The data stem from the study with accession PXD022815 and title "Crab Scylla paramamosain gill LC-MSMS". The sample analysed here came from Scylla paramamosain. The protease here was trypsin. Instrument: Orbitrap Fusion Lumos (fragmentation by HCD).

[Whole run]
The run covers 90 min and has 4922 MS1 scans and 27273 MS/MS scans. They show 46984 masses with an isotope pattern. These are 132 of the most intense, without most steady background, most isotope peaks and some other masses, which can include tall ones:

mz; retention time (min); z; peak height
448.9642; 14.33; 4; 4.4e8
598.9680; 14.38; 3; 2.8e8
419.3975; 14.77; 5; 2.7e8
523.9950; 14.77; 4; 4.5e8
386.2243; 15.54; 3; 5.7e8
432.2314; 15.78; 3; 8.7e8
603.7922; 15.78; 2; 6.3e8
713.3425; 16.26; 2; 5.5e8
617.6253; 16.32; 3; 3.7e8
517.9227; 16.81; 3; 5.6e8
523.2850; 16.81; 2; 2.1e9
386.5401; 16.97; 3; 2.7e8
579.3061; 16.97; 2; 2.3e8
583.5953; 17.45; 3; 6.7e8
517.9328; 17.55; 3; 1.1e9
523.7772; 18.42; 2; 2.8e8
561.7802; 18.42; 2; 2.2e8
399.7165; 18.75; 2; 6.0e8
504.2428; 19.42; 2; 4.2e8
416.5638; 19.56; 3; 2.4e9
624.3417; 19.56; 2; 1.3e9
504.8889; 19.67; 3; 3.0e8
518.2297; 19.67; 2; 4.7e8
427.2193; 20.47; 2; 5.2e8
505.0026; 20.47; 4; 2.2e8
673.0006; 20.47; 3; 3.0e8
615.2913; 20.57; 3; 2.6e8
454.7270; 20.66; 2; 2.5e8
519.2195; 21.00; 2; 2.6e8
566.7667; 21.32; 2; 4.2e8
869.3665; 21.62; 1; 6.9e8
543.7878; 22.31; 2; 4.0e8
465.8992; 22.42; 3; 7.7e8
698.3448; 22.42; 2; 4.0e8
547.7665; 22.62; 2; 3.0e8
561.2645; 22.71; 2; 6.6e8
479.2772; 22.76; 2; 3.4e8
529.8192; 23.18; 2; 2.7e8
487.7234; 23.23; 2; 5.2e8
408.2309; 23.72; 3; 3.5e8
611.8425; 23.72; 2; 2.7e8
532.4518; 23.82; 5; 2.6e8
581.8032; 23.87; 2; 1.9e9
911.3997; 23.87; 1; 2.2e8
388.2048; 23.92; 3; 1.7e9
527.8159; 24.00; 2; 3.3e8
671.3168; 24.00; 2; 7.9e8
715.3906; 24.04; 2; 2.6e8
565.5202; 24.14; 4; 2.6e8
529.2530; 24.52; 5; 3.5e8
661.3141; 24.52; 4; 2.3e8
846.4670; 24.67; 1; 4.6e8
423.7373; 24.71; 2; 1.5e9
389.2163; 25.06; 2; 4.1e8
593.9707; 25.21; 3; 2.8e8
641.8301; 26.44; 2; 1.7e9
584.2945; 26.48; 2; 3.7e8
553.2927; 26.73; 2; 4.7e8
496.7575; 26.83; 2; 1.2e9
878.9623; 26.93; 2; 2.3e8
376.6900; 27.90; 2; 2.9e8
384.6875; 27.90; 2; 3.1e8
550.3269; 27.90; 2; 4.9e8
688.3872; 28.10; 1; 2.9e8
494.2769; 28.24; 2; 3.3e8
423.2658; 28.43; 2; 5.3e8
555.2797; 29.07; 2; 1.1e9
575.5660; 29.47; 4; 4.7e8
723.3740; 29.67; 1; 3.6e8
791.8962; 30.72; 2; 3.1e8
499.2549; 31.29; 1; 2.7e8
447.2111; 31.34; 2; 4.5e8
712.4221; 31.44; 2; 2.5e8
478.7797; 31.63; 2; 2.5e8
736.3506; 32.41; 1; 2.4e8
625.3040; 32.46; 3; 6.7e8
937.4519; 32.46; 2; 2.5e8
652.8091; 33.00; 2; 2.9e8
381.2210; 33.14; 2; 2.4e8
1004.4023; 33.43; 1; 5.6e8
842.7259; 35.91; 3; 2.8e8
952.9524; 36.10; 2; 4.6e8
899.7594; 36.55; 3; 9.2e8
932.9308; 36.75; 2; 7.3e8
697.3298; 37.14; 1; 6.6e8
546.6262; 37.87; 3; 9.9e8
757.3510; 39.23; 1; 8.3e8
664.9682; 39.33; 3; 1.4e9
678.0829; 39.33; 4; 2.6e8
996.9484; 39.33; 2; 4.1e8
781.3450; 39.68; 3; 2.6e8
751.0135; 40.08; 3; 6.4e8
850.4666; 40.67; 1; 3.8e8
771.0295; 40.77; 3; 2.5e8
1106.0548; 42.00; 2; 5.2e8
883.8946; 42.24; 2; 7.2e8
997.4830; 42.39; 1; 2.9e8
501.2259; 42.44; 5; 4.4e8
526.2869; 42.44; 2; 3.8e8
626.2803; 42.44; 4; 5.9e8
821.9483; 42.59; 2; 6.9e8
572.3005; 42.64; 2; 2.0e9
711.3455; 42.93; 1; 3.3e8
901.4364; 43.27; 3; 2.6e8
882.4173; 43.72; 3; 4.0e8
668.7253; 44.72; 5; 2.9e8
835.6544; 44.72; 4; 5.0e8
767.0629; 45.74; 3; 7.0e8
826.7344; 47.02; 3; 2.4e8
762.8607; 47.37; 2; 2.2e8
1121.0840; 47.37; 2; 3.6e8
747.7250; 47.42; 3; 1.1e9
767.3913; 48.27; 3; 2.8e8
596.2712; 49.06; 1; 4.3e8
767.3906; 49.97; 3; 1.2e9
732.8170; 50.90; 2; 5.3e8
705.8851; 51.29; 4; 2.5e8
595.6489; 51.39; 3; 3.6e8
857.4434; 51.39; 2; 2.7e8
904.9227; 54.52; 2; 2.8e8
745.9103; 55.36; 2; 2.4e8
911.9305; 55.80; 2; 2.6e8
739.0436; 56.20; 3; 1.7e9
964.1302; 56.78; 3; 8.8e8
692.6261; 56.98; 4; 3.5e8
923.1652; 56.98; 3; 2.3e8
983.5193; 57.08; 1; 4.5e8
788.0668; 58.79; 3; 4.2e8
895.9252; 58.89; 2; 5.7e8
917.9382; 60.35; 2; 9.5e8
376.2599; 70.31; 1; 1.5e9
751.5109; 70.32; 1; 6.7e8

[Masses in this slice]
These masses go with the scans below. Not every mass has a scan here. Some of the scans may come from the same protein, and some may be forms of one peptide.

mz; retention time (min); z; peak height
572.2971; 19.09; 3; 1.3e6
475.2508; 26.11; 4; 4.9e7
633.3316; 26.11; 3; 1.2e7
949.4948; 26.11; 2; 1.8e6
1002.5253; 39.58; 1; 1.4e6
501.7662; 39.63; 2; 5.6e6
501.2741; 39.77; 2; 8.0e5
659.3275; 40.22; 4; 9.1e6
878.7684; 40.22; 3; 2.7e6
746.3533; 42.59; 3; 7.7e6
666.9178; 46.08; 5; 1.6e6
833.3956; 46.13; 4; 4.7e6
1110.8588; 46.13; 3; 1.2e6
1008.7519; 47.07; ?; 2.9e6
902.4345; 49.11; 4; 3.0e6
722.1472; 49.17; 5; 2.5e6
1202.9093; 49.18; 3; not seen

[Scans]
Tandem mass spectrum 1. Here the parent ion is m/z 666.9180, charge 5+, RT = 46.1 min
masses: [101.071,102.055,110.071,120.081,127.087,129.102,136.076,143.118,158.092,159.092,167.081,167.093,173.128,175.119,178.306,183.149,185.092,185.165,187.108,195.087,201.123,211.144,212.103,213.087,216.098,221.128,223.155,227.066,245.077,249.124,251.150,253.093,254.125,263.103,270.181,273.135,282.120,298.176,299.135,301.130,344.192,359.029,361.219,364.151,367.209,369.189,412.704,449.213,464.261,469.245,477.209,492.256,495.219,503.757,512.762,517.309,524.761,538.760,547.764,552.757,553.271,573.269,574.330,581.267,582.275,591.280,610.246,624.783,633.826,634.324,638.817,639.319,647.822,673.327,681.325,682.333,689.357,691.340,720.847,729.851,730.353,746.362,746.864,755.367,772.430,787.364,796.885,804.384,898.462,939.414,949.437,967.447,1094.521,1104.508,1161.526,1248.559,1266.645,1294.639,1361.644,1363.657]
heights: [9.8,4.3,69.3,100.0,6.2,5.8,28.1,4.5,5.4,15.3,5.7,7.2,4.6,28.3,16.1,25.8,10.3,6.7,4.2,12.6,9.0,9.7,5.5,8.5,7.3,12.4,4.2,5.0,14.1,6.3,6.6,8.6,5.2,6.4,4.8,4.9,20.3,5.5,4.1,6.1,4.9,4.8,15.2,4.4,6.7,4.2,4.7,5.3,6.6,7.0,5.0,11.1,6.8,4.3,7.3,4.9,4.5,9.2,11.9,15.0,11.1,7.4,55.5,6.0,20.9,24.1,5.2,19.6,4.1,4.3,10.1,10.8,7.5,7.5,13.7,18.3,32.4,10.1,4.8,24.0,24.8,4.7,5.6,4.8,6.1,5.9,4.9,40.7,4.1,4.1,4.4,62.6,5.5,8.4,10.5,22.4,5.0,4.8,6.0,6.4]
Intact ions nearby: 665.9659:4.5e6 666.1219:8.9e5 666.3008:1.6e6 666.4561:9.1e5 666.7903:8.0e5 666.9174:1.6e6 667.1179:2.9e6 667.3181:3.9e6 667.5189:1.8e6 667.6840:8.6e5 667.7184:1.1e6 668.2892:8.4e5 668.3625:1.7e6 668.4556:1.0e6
Candidate sequences: {"EDIHDSRLQSLSQTFDPLSGHYDDGGVSVR": "very high"}
Peak identities: 101.071 = imm Q; 102.055 = a1; 110.071 = imm H; 120.081 = imm F; 136.076 = imm Y; 158.092 = y1-NH3; 167.093 = internal GH-CO; 173.128 = internal SL-CO; 175.119 = y1; 183.149 = internal PL-CO; 185.092 = internal DP-CO; 187.108 = internal VS; 195.087 = internal GH; 201.123 = internal SL; 211.144 = internal PL; 213.087 = internal DP; 216.098 = internal QS; 221.128 = internal TF-CO; 223.155 = internal IH-CO; 227.066 = b2-H2O; 245.077 = b2; 249.124 = internal TF; 251.150 = internal IH; 253.093 = internal HD; 263.103 = internal FD; 273.135 = internal HY-CO; 282.120 = internal SGH; 298.176 = internal PLS; 301.130 = internal HY; 344.192 = y3-NH3; 361.219 = y3; 364.151 = internal TFD; 477.209 = b4-H2O; 492.256 = internal PLSGH; 495.219 = b4; 517.309 = y5; 538.760 = b9-H2O²⁺; 547.764 = b9²⁺; 552.757 = y10²⁺; 574.330 = y6; 581.267 = y11²⁺; 582.275 = b10-H2O²⁺; 591.280 = b10²⁺; 610.246 = b5; 624.783 = y12²⁺; 638.817 = b11-H2O²⁺; 639.319 = b11-H2O²⁺ M+1; 647.822 = b11²⁺; 681.325 = y13²⁺; 682.333 = b12-H2O²⁺; 689.357 = y7; 691.340 = b12²⁺; 720.847 = y14-H2O²⁺; 729.851 = y14²⁺; 730.353 = y14²⁺ M+1; 755.367 = b13²⁺; 787.364 = y15²⁺; 796.885 = b14-H2O²⁺; 804.384 = y8; 949.437 = b8-NH3; 967.447 = y9; 1094.521 = b9; 1104.508 = y10; 1161.526 = y11; 1248.559 = y12; 1266.645 = a11; 1294.639 = b11; 1361.644 = y13; 1363.657 = b12-H2O

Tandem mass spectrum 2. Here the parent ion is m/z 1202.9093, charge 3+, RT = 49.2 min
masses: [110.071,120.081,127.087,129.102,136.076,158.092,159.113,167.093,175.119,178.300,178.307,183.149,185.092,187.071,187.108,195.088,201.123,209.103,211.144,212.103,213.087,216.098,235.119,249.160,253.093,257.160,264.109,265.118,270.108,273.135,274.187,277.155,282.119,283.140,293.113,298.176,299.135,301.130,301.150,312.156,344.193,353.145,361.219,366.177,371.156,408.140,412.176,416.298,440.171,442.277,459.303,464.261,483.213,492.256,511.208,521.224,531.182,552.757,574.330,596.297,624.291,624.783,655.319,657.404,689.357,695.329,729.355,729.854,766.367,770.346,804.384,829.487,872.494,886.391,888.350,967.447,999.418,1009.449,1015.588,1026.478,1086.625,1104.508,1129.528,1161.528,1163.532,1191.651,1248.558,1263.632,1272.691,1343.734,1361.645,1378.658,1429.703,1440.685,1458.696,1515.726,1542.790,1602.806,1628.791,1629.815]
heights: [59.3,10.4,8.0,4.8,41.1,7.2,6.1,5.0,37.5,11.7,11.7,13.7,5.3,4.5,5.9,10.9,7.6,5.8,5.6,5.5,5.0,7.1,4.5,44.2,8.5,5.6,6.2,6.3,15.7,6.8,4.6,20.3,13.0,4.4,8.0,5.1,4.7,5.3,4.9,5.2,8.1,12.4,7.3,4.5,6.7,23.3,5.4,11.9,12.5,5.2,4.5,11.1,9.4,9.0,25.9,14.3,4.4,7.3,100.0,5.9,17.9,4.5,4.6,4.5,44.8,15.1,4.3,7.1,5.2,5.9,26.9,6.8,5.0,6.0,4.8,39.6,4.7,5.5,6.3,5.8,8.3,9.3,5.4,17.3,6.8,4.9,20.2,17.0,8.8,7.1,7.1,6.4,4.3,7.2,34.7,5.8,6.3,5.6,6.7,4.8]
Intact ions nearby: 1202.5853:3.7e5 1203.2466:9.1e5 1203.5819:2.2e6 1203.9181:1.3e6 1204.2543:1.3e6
Relative to scan 1, the neutral mass is about 276.15 Da heavier. Recurring here: that scan's y9, y10, y10²⁺, y11, y12, y12²⁺, y13 and y14²⁺. Shifted by that mass, divided by the ion's charge: scan 1's b2 to 521.224 (b4 here), b5 to 886.391 (b7 here), b10²⁺ to 729.355 (b12²⁺ here).
Candidate sequences: {"IYEDIHDSRLQSLSQTFDPLSGHYDDGGVSVR": "very high"}
Peak identities: 110.071 = imm H; 120.081 = imm F; 136.076 = imm Y; 158.092 = y1-NH3; 159.113 = internal VS-CO; 167.093 = internal GH-CO; 175.119 = y1; 183.149 = internal PL-CO; 185.092 = internal DP-CO; 187.108 = internal VS; 195.088 = internal GH; 201.123 = internal SL; 211.144 = internal PL; 213.087 = internal DP; 216.098 = internal QS; 249.160 = a2; 253.093 = internal HD; 257.160 = y2-NH3; 264.109 = internal SGH-H2O; 265.118 = internal YE-CO; 273.135 = internal HY-CO; 274.187 = y2; 277.155 = b2; 282.119 = internal SGH; 293.113 = internal YE; 298.176 = internal PLS; 301.130 = internal HY; 301.150 = internal GGVS; 344.193 = y3-NH3; 361.219 = y3; 366.177 = internal DIH; 408.140 = internal YED; 442.277 = y4-H2O; 492.256 = internal PLSGH; 521.224 = b4; 531.182 = internal HYDD; 552.757 = y10²⁺; 574.330 = y6; 624.783 = y12²⁺; 655.319 = internal PLSGHY; 689.357 = y7; 729.355 = b12²⁺; 729.854 = y14²⁺; 804.384 = y8; 886.391 = b7; 967.447 = y9; 1104.508 = y10; 1129.528 = b9; 1161.528 = y11; 1248.558 = y12; 1361.645 = y13; 1440.685 = b12-NH3; 1458.696 = y14

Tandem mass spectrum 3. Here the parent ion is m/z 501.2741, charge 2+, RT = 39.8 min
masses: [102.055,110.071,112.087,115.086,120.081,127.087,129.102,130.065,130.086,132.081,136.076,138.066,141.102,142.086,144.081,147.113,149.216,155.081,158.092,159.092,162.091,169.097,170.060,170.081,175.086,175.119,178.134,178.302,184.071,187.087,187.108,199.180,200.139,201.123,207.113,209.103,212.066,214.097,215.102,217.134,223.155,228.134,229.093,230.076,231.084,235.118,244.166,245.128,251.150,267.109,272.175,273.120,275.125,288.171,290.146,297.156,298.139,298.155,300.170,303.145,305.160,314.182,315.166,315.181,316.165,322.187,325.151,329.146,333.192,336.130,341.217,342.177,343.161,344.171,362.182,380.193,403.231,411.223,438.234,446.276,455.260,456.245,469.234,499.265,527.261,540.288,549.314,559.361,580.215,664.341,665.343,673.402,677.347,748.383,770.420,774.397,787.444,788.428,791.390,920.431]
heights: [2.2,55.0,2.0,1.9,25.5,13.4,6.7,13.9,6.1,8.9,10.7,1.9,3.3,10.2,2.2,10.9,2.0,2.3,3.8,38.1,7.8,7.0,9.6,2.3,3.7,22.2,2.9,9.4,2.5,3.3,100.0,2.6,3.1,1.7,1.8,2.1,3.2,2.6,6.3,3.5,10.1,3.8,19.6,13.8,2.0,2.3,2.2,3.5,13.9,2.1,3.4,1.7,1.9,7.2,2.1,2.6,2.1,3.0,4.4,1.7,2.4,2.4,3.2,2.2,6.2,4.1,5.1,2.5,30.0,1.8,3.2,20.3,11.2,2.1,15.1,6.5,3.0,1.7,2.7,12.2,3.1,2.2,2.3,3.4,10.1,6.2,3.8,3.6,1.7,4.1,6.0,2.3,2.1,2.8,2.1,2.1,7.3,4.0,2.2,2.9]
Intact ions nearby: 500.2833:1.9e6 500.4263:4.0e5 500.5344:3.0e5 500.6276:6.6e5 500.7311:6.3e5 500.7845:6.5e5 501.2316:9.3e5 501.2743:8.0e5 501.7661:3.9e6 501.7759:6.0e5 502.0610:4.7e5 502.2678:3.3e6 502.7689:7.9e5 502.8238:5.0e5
Candidate sequences: {"DVNNILWK": "very high"}
Peak identities: 129.102 = y1-H2O; 130.086 = y1-NH3; 147.113 = y1; 159.092 = imm W; 187.108 = a2; 215.102 = b2; 315.181 = y2-H2O; 316.165 = y2-NH3; 329.146 = b3; 333.192 = y2; 341.217 = internal NIL; 342.177 = internal NNI; 446.276 = y3; 455.260 = internal NNIL; 559.361 = y4; 673.402 = y5; 770.420 = y6-NH3; 787.444 = y6

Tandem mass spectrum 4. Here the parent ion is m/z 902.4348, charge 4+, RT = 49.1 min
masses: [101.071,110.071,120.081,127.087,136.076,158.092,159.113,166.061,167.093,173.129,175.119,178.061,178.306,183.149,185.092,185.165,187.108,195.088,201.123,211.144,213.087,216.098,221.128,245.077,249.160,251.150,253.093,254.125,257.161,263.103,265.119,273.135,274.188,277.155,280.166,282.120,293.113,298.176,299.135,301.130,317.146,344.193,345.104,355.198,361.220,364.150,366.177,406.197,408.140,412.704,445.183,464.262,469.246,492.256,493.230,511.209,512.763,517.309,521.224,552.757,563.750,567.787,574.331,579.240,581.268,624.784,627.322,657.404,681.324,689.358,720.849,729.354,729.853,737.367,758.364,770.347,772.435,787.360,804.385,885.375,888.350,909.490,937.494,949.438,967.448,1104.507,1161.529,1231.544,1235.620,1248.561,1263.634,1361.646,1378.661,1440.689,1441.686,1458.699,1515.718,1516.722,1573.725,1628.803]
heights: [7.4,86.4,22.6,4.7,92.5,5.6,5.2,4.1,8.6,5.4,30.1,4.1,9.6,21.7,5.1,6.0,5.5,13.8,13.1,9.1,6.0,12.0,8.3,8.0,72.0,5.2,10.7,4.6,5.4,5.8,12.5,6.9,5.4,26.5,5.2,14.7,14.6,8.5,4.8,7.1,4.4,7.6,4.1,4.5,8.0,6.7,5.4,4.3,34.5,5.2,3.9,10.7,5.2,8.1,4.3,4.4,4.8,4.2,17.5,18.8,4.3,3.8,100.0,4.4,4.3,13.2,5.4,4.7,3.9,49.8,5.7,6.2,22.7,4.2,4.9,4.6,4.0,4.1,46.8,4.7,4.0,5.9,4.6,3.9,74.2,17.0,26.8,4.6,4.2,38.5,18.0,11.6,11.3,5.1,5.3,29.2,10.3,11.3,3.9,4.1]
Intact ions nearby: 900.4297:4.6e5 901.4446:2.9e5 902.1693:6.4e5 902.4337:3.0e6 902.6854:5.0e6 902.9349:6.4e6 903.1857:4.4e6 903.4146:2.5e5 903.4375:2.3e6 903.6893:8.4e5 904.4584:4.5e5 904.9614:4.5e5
The same neutral mass as scan 2, at another charge and at about the same time. The peaks in common include that scan's y10, y10²⁺, y11, y12, y12²⁺, y13, y14 and y14²⁺.
Candidate sequences: {"IYEDIHDSRLQSLSQTFDPLSGHYDDGGVSVR": "very high"}
Peak identities: 101.071 = imm Q; 110.071 = imm H; 120.081 = imm F; 136.076 = imm Y; 158.092 = y1-NH3; 159.113 = internal VS-CO; 167.093 = internal GH-CO; 173.129 = internal SL-CO; 175.119 = y1; 183.149 = internal PL-CO; 185.092 = internal DP-CO; 187.108 = internal VS; 195.088 = internal GH; 201.123 = internal SL; 211.144 = internal PL; 213.087 = internal DP; 216.098 = internal QS; 245.077 = internal ED; 249.160 = a2; 251.150 = internal IH; 253.093 = internal HD; 257.161 = y2-NH3; 263.103 = internal FD; 265.119 = internal YE-CO; 273.135 = internal HY-CO; 274.188 = y2; 277.155 = b2; 280.166 = internal PLS-H2O; 282.120 = internal SGH; 293.113 = internal YE; 298.176 = internal PLS; 299.135 = internal SQT-H2O; 301.130 = internal HY; 317.146 = internal SQT; 344.193 = y3-NH3; 345.104 = internal DDGG; 355.198 = internal PLSG; 361.220 = y3; 364.150 = internal TFD; 366.177 = internal DIH; 406.197 = b3; 408.140 = internal YED; 445.183 = internal SGHY; 492.256 = internal PLSGH; 493.230 = a4; 517.309 = y5; 521.224 = b4; 552.757 = y10²⁺; 574.331 = y6; 581.268 = y11²⁺; 624.784 = y12²⁺; 681.324 = y13²⁺; 689.358 = y7; 720.849 = b12-NH3²⁺; 729.354 = b12²⁺; 729.853 = y14²⁺; 787.360 = y15²⁺; 804.385 = y8; 949.438 = y9-H2O; 967.448 = y9; 1104.507 = y10; 1161.529 = y11; 1231.544 = y12-NH3; 1248.561 = y12; 1361.646 = y13; 1458.699 = y14; 1573.725 = y15

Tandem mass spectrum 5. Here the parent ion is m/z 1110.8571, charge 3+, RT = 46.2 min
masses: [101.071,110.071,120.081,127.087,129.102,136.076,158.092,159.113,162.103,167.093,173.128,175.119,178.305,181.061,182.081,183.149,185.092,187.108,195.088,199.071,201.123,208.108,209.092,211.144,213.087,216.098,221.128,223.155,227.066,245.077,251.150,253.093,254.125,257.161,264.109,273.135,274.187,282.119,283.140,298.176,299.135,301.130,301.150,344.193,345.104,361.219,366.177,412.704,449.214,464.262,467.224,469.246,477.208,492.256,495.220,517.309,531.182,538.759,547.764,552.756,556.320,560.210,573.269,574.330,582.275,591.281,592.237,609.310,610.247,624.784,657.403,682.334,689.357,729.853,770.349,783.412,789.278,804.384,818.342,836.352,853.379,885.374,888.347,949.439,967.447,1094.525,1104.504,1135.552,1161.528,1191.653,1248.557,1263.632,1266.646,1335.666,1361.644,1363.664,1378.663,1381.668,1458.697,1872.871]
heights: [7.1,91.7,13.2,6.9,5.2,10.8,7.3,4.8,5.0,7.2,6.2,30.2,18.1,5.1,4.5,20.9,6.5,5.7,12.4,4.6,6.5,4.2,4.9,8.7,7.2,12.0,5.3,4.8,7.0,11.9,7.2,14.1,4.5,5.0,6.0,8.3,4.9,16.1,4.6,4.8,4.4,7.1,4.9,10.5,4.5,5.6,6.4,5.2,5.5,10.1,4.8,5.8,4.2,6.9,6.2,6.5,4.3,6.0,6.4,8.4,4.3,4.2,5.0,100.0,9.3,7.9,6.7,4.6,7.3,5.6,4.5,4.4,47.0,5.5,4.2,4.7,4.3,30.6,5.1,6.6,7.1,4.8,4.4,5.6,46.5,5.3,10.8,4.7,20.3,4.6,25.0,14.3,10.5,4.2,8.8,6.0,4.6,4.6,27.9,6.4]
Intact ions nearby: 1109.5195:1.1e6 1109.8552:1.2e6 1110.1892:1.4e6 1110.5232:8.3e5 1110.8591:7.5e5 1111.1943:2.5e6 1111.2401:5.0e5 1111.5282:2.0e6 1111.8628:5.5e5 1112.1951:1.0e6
Same neutral mass as scan 1, in a different charge state and at about the same time. Shared peaks include scan 1's y9, y10, y10²⁺, y11, y12, y12²⁺, y13 and y14²⁺.
Candidate sequences: {"EDIHDSRLQSLSQTFDPLSGHYDDGGVSVR": "very high"}
Peak identities: 101.071 = imm Q; 110.071 = imm H; 120.081 = imm F; 136.076 = imm Y; 158.092 = y1-NH3; 159.113 = internal VS-CO; 167.093 = internal GH-CO; 173.128 = internal SL-CO; 175.119 = y1; 183.149 = internal PL-CO; 185.092 = internal DP-CO; 187.108 = internal VS; 195.088 = internal GH; 201.123 = internal SL; 211.144 = internal PL; 213.087 = internal DP; 216.098 = internal QS; 223.155 = internal IH-CO; 227.066 = b2-H2O; 245.077 = b2; 251.150 = internal IH; 253.093 = internal HD; 257.161 = y2-NH3; 264.109 = internal SGH-H2O; 273.135 = internal HY-CO; 274.187 = y2; 282.119 = internal SGH; 298.176 = internal PLS; 301.130 = internal HY; 301.150 = internal GGVS; 344.193 = y3-NH3; 345.104 = internal DDGG; 361.219 = y3; 366.177 = internal DIH; 467.224 = a4; 477.208 = b4-H2O; 492.256 = internal PLSGH; 495.220 = b4; 517.309 = y5; 531.182 = internal HYDD; 538.759 = b9-H2O²⁺; 547.764 = b9²⁺; 552.756 = y10²⁺; 556.320 = y6-H2O; 574.330 = y6; 582.275 = b10-H2O²⁺; 591.281 = b10²⁺; 592.237 = b5-H2O; 610.247 = b5; 624.784 = y12²⁺; 682.334 = b12-H2O²⁺; 689.357 = y7; 729.853 = y14²⁺; 804.384 = y8; 836.352 = b7-NH3; 853.379 = b7; 949.439 = b8-NH3; 967.447 = y9; 1094.525 = b9; 1104.504 = y10; 1161.528 = y11; 1248.557 = y12; 1361.644 = y13; 1363.664 = b12-H2O; 1381.668 = b12; 1458.697 = y14; 1872.871 = b16

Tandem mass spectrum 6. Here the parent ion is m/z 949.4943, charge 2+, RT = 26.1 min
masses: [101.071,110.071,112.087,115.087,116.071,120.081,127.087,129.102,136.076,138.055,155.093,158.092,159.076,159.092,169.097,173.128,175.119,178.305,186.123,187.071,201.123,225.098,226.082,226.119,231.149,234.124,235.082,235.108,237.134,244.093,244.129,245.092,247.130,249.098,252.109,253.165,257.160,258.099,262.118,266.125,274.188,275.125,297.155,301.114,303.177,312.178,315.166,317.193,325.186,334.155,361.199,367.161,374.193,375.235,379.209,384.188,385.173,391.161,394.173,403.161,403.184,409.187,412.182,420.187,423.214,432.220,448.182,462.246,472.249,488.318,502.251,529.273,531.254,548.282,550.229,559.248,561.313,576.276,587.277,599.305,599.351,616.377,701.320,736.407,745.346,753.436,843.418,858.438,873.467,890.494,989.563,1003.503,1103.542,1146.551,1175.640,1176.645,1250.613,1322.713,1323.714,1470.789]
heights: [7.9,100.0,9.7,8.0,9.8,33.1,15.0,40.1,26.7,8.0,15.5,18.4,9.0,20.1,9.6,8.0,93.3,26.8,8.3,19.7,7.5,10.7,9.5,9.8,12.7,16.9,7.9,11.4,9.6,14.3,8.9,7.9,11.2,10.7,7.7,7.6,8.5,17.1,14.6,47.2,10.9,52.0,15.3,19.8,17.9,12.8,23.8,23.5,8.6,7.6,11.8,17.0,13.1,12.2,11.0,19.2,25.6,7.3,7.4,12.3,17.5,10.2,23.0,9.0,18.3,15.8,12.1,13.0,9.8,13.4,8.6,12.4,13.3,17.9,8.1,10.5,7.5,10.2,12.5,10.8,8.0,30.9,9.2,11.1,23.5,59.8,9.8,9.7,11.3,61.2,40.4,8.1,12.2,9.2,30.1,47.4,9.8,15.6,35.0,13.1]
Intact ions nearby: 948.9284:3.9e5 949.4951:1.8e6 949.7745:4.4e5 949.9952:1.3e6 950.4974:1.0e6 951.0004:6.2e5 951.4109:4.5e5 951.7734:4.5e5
Candidate sequences: {"KGENFFWVHHQLTVR": "very high"}
Peak identities: 101.071 = imm Q; 110.071 = imm H; 112.087 = imm R-NH3; 120.081 = imm F; 158.092 = y1-NH3; 159.092 = imm W; 169.097 = b2-NH3; 175.119 = y1; 186.123 = b2; 257.160 = y2-NH3; 274.188 = y2; 297.155 = b3-H2O; 301.114 = internal GEN; 315.166 = b3; 374.193 = internal VHH; 375.235 = y3; 379.209 = internal HQL; 391.161 = internal ENF; 403.184 = internal HHQ; 409.187 = internal NFF; 412.182 = b4-NH3; 423.214 = internal WVH; 448.182 = internal GENF; 488.318 = y4; 502.251 = internal VHHQ; 548.282 = a5; 559.248 = b5-NH3; 576.276 = b5; 599.351 = y5-NH3; 616.377 = y5; 736.407 = y6-NH3; 753.436 = y6; 873.467 = y7-NH3; 890.494 = y7; 989.563 = y8; 1175.640 = y9; 1322.713 = y10

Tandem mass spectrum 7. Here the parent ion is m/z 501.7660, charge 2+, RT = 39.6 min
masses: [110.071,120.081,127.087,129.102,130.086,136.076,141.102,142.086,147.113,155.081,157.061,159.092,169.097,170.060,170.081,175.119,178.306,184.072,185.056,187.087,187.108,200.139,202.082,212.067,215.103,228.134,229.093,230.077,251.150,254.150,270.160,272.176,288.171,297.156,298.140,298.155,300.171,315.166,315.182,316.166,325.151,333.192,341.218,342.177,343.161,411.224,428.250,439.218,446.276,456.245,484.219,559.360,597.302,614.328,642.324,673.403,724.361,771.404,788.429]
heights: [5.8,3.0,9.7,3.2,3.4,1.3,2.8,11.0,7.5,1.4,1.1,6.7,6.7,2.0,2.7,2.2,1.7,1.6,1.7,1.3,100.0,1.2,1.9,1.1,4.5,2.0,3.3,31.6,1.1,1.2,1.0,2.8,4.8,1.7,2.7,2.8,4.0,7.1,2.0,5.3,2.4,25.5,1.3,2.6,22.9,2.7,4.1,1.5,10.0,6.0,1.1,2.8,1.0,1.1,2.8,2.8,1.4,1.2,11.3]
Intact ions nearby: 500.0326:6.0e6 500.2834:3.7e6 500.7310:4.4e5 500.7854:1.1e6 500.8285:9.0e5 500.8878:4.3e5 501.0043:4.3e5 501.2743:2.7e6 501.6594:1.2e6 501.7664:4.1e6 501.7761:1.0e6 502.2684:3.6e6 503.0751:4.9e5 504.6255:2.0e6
Against scan 3, this peptide measures about 0.98 Da heavier. Recurring here: scan 3's b2, y1, y2, y3, y4 and y5. Shifted by that mass: scan 3's y6 to 788.429.
Candidate sequences: {"DVN(+0.98)NILWK": "high", "DVNN(+0.98)ILWK": "very low"}
Positional isomers that this scan does not fully resolve.
Peak identities for the first candidate: 129.102 = y1-H2O; 130.086 = y1-NH3; 147.113 = y1; 159.092 = imm W; 187.108 = a2; 200.139 = internal NI-CO; 202.082 = internal N(+0.98)N-CO; 215.103 = b2; 228.134 = internal NI; 230.077 = internal N(+0.98)N; 272.176 = internal LW-CO; 300.171 = internal LW; 315.182 = y2-H2O; 316.166 = y2-NH3; 333.192 = y2; 341.218 = internal NIL; 343.161 = internal N(+0.98)NI; 446.276 = y3; 456.245 = internal N(+0.98)NIL; 559.360 = y4; 673.403 = y5; 771.404 = y6-NH3; 788.429 = y6

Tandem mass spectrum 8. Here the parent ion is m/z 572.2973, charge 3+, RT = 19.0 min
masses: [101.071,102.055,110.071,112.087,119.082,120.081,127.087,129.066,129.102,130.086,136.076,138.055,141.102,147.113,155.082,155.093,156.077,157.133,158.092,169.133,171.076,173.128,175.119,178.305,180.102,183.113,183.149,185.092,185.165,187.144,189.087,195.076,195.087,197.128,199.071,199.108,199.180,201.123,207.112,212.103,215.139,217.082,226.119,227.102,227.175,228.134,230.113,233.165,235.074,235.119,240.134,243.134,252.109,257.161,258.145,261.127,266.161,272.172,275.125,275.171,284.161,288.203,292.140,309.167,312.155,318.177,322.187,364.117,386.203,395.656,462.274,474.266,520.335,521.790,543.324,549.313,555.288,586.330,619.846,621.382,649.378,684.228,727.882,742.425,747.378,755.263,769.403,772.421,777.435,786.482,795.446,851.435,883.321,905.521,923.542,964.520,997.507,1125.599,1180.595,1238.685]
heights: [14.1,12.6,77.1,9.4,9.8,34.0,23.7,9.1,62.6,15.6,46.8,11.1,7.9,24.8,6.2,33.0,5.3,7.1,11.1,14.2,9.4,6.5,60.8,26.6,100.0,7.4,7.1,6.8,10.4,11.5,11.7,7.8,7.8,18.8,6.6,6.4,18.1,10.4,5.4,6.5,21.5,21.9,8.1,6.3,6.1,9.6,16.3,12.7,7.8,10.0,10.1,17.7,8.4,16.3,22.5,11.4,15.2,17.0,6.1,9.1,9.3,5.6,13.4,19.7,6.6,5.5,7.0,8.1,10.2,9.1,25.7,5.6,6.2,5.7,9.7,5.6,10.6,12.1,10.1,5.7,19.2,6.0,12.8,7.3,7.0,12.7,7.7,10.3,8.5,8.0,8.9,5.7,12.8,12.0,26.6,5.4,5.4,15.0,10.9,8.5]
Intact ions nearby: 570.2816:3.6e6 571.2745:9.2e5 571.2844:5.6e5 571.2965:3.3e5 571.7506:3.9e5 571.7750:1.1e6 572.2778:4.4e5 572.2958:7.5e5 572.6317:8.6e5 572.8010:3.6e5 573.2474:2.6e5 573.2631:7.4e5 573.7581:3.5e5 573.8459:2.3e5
Candidate sequences: {"LM(+15.99)SELSDHRLLEQK": "high"}
Peak identities: 101.071 = imm Q; 102.055 = imm E; 110.071 = imm H; 112.087 = imm R-NH3; 129.102 = y1-H2O; 130.086 = y1-NH3; 147.113 = y1; 197.128 = b2-CH4SO; 257.161 = y2-H2O; 258.145 = y2-NH3; 261.127 = b2; 275.171 = y2; 284.161 = b3-CH4SO; 364.117 = internal M(+15.99)SE; 386.203 = y3-H2O; 462.274 = y7²⁺; 520.335 = internal HRLL; 619.846 = y10²⁺; 727.882 = y12²⁺; 786.482 = y6; 923.542 = y7; 1125.599 = y9; 1238.685 = y10

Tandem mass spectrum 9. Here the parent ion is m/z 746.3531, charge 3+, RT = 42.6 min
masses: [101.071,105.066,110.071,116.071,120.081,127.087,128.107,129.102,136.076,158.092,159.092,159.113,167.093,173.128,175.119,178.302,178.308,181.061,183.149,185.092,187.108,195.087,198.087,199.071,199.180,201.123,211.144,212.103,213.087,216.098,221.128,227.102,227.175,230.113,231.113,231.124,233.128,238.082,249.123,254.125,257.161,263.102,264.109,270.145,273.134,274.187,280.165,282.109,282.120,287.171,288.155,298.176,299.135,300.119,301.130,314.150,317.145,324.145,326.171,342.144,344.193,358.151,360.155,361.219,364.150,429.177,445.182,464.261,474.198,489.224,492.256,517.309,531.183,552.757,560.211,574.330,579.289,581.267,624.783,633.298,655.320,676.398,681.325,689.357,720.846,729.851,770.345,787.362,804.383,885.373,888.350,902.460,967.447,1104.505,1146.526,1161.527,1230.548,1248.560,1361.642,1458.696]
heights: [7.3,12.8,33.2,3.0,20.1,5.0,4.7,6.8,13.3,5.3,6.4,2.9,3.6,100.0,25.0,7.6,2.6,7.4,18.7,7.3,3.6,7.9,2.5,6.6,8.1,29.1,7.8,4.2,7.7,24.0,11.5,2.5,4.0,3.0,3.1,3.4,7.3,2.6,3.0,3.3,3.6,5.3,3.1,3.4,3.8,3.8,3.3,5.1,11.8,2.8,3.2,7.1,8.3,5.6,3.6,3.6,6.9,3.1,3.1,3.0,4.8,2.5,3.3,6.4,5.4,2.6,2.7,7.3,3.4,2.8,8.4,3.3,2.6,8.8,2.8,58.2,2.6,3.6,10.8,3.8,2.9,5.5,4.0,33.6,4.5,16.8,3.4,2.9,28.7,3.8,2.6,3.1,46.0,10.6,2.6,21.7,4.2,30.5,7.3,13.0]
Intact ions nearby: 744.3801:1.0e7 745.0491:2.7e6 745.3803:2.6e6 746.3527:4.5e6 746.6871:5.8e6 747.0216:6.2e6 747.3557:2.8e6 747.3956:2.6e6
Relative to scan 5, this peptide measures about 1093.51 Da lighter. The peaks in common include scan 5's y10, y10²⁺, y11, y12, y12²⁺, y13, y14 and y14²⁺. Moved by the same mass: that scan's b12 to 288.155 (b3 here).
Candidate sequences: {"SLSQTFDPLSGHYDDGGVSVR": "very high"}
Peak identities: 101.071 = imm Q; 110.071 = imm H; 120.081 = imm F; 136.076 = imm Y; 158.092 = y1-NH3; 159.113 = internal VS-CO; 167.093 = internal GH-CO; 173.128 = a2; 175.119 = y1; 183.149 = internal PL-CO; 185.092 = internal DP-CO; 187.108 = internal VS; 195.087 = internal GH; 198.087 = internal SQ-H2O; 201.123 = b2; 211.144 = internal PL; 212.103 = internal QT-H2O; 213.087 = internal DP; 216.098 = internal SQ; 221.128 = internal TF-CO; 230.113 = internal QT; 231.113 = internal TF-H2O; 249.123 = internal TF; 257.161 = y2-NH3; 263.102 = internal FD; 264.109 = internal SGH-H2O; 270.145 = b3-H2O; 273.134 = internal HY-CO; 274.187 = y2; 280.165 = internal PLS-H2O; 282.120 = internal SGH; 288.155 = b3; 298.176 = internal PLS; 299.135 = internal SQT-H2O; 301.130 = internal HY; 317.145 = internal SQT; 326.171 = internal DPL; 344.193 = y3-NH3; 358.151 = internal GHY; 360.155 = internal FDP; 361.219 = y3; 364.150 = internal TFD; 445.182 = internal SGHY; 492.256 = internal PLSGH; 517.309 = y5; 531.183 = internal HYDD; 552.757 = y10²⁺; 574.330 = y6; 581.267 = y11²⁺; 624.783 = y12²⁺; 655.320 = internal PLSGHY; 681.325 = y13²⁺; 689.357 = y7; 720.846 = y14-H2O²⁺; 729.851 = y14²⁺; 787.362 = y15²⁺; 804.383 = y8; 967.447 = y9; 1104.505 = y10; 1161.527 = y11; 1230.548 = y12-H2O; 1248.560 = y12; 1361.642 = y13; 1458.696 = y14

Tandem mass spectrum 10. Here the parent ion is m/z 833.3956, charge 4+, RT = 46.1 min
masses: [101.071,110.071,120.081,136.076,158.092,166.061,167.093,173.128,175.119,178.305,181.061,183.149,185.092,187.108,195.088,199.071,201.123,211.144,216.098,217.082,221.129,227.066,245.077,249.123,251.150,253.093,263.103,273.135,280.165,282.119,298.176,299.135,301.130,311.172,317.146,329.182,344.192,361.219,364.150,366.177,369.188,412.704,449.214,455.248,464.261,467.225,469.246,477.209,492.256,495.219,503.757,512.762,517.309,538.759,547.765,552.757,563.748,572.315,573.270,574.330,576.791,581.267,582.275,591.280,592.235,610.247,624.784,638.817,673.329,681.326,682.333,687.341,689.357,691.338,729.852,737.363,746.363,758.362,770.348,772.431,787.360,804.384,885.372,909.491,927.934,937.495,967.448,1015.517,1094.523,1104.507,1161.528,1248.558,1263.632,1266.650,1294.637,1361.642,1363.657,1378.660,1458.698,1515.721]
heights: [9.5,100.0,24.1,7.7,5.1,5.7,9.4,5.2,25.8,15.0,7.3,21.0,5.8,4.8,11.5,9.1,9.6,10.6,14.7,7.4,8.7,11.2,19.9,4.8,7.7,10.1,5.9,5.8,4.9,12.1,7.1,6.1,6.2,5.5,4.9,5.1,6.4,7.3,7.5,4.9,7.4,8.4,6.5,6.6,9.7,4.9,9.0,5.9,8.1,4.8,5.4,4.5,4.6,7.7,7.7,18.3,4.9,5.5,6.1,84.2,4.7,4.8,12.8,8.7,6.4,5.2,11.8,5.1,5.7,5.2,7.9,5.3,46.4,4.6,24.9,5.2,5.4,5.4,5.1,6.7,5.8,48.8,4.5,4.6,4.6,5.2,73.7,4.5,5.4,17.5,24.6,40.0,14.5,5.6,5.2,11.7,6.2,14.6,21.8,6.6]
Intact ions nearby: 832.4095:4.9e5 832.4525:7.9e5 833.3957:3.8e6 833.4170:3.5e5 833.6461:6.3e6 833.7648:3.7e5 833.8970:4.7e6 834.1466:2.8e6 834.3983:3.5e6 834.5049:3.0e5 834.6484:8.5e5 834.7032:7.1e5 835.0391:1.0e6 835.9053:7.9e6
Same neutral mass as scan 1, at another charge and at about the same time. The peaks in common include scan 1's y11, y11²⁺, y12, y12²⁺, y13, y13²⁺, y14²⁺ and y15²⁺.
Candidate sequences: {"EDIHDSRLQSLSQTFDPLSGHYDDGGVSVR": "very high"}
Peak identities: 101.071 = imm Q; 110.071 = imm H; 120.081 = imm F; 136.076 = imm Y; 158.092 = y1-NH3; 167.093 = internal GH-CO; 173.128 = internal SL-CO; 175.119 = y1; 183.149 = internal PL-CO; 187.108 = internal VS; 195.088 = internal GH; 201.123 = internal SL; 211.144 = internal PL; 216.098 = internal QS; 217.082 = a2; 221.129 = internal TF-CO; 227.066 = b2-H2O; 245.077 = b2; 249.123 = internal TF; 251.150 = internal IH; 253.093 = internal HD; 263.103 = internal FD; 273.135 = internal HY-CO; 280.165 = internal PLS-H2O; 282.119 = internal SGH; 298.176 = internal PLS; 299.135 = internal SQT-H2O; 301.130 = internal HY; 311.172 = internal LQS-H2O; 317.146 = internal SQT; 329.182 = internal LQS; 344.192 = y3-NH3; 361.219 = y3; 364.150 = internal TFD; 366.177 = internal DIH; 467.225 = a4; 477.209 = b4-H2O; 492.256 = internal PLSGH; 495.219 = b4; 517.309 = y5; 538.759 = b9-H2O²⁺; 547.765 = b9²⁺; 552.757 = y10²⁺; 574.330 = y6; 581.267 = y11²⁺; 582.275 = b10-H2O²⁺; 591.280 = b10²⁺; 592.235 = b5-H2O; 610.247 = b5; 624.784 = y12²⁺; 638.817 = b11-H2O²⁺; 681.326 = y13²⁺; 682.333 = b12-H2O²⁺; 689.357 = y7; 691.338 = b12²⁺; 729.852 = y14²⁺; 787.360 = y15²⁺; 804.384 = y8; 927.934 = b16-H2O²⁺; 967.448 = y9; 1094.523 = b9; 1104.507 = y10; 1161.528 = y11; 1248.558 = y12; 1266.650 = a11; 1294.637 = b11; 1361.642 = y13; 1363.657 = b12-H2O; 1458.698 = y14

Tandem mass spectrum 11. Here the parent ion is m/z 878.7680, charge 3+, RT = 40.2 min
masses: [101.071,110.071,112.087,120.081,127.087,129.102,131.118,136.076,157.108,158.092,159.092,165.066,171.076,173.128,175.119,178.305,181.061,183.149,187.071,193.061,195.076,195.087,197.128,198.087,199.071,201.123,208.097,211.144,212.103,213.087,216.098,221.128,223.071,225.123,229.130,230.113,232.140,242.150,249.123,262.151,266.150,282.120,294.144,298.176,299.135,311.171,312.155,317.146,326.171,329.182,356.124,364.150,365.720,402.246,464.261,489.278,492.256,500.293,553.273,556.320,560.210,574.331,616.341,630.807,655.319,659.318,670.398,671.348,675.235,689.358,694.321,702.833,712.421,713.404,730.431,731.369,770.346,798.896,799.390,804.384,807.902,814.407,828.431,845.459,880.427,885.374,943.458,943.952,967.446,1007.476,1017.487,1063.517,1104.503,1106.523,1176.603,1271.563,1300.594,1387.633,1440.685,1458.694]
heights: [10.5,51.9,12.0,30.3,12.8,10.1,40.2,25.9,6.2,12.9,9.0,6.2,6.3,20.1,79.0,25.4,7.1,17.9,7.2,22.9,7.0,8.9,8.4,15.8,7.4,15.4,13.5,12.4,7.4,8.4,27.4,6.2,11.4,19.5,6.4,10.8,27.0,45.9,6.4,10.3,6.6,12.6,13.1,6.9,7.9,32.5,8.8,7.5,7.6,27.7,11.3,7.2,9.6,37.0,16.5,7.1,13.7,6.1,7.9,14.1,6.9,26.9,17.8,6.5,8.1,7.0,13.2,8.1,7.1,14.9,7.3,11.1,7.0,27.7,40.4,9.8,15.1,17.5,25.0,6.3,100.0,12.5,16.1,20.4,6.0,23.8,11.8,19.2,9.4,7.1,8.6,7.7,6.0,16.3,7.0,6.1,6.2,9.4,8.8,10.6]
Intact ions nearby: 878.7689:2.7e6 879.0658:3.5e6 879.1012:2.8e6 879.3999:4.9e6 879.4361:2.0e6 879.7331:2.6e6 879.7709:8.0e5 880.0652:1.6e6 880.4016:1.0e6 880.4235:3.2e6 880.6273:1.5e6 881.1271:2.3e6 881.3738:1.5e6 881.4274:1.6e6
Candidate sequences: {"LQSLSQTFDPLSGHYDDGGVSVRR": "high"}
Peak identities: 101.071 = imm Q; 110.071 = imm H; 112.087 = imm R-NH3; 120.081 = imm F; 136.076 = imm Y; 157.108 = y1-H2O; 158.092 = y1-NH3; 173.128 = internal SL-CO; 175.119 = y1; 183.149 = internal PL-CO; 195.087 = internal GH; 198.087 = internal QS-H2O; 201.123 = internal SL; 211.144 = internal PL; 212.103 = internal QT-H2O; 213.087 = internal DP; 216.098 = internal QS; 221.128 = internal TF-CO; 225.123 = b2-NH3; 230.113 = internal QT; 242.150 = b2; 249.123 = internal TF; 282.120 = internal SGH; 298.176 = internal PLS; 299.135 = internal SQT-H2O; 311.171 = b3-H2O; 312.155 = b3-NH3; 317.146 = internal SQT; 326.171 = internal DPL; 329.182 = b3; 364.150 = internal TFD; 365.720 = y7²⁺; 492.256 = internal PLSGH; 500.293 = y4-NH3; 553.273 = y10-H2O²⁺; 630.807 = y11²⁺; 655.319 = internal PLSGHY; 659.318 = y12²⁺; 694.321 = y13-NH3²⁺; 702.833 = y13²⁺; 712.421 = y7-H2O; 713.404 = y7-NH3; 730.431 = y7; 798.896 = y15-H2O²⁺; 799.390 = y15-NH3²⁺; 807.902 = y15²⁺; 828.431 = y8-NH3; 845.459 = y8; 943.458 = y9-NH3; 1106.523 = y10-NH3; 1300.594 = y12-NH3; 1387.633 = y13-NH3

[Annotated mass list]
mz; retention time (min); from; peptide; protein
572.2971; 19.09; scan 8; LM(+15.99)SELSDHRLLEQK; Tyrosinase copper-binding domain-containing protein (A0AAW0T520)
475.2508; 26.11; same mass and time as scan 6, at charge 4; KGENFFWVHHQLTVR; Tyrosinase copper-binding domain-containing protein (A0AAW0T520)
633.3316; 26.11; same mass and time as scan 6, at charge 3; KGENFFWVHHQLTVR; Tyrosinase copper-binding domain-containing protein (A0AAW0T520)
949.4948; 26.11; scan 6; KGENFFWVHHQLTVR; Tyrosinase copper-binding domain-containing protein (A0AAW0T520)
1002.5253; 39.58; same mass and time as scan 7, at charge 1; DVN(+0.98)NILWK (site uncertain); Tyrosinase copper-binding domain-containing protein (A0AAW0T520)
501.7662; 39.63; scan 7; DVN(+0.98)NILWK (site uncertain); Tyrosinase copper-binding domain-containing protein (A0AAW0T520)
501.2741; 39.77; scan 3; DVNNILWK; Tyrosinase copper-binding domain-containing protein (A0AAW0T520)
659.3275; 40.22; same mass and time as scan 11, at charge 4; LQSLSQTFDPLSGHYDDGGVSVRR; Tyrosinase copper-binding domain-containing protein (A0AAW0T520)
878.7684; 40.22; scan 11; LQSLSQTFDPLSGHYDDGGVSVRR; Tyrosinase copper-binding domain-containing protein (A0AAW0T520)
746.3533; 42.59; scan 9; SLSQTFDPLSGHYDDGGVSVR; Tyrosinase copper-binding domain-containing protein (A0AAW0T520)
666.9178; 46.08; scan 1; EDIHDSRLQSLSQTFDPLSGHYDDGGVSVR; Tyrosinase copper-binding domain-containing protein (A0AAW0T520)
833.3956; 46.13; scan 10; EDIHDSRLQSLSQTFDPLSGHYDDGGVSVR; Tyrosinase copper-binding domain-containing protein (A0AAW0T520)
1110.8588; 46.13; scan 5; EDIHDSRLQSLSQTFDPLSGHYDDGGVSVR; Tyrosinase copper-binding domain-containing protein (A0AAW0T520)
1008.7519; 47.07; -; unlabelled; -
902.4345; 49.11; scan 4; IYEDIHDSRLQSLSQTFDPLSGHYDDGGVSVR; Tyrosinase copper-binding domain-containing protein (A0AAW0T520)
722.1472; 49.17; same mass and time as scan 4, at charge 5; IYEDIHDSRLQSLSQTFDPLSGHYDDGGVSVR; Tyrosinase copper-binding domain-containing protein (A0AAW0T520)
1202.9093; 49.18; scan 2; IYEDIHDSRLQSLSQTFDPLSGHYDDGGVSVR; Tyrosinase copper-binding domain-containing protein (A0AAW0T520)

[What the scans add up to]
- Scans 1, 2, 3, 4, 5, 6, 7, 8, 9, 10 and 11: 7 peptides of Tyrosinase copper-binding domain-containing protein (O3P69_015327, A0AAW0T520). These scans cover residues 31-85 and 233-247 of its 668 residues.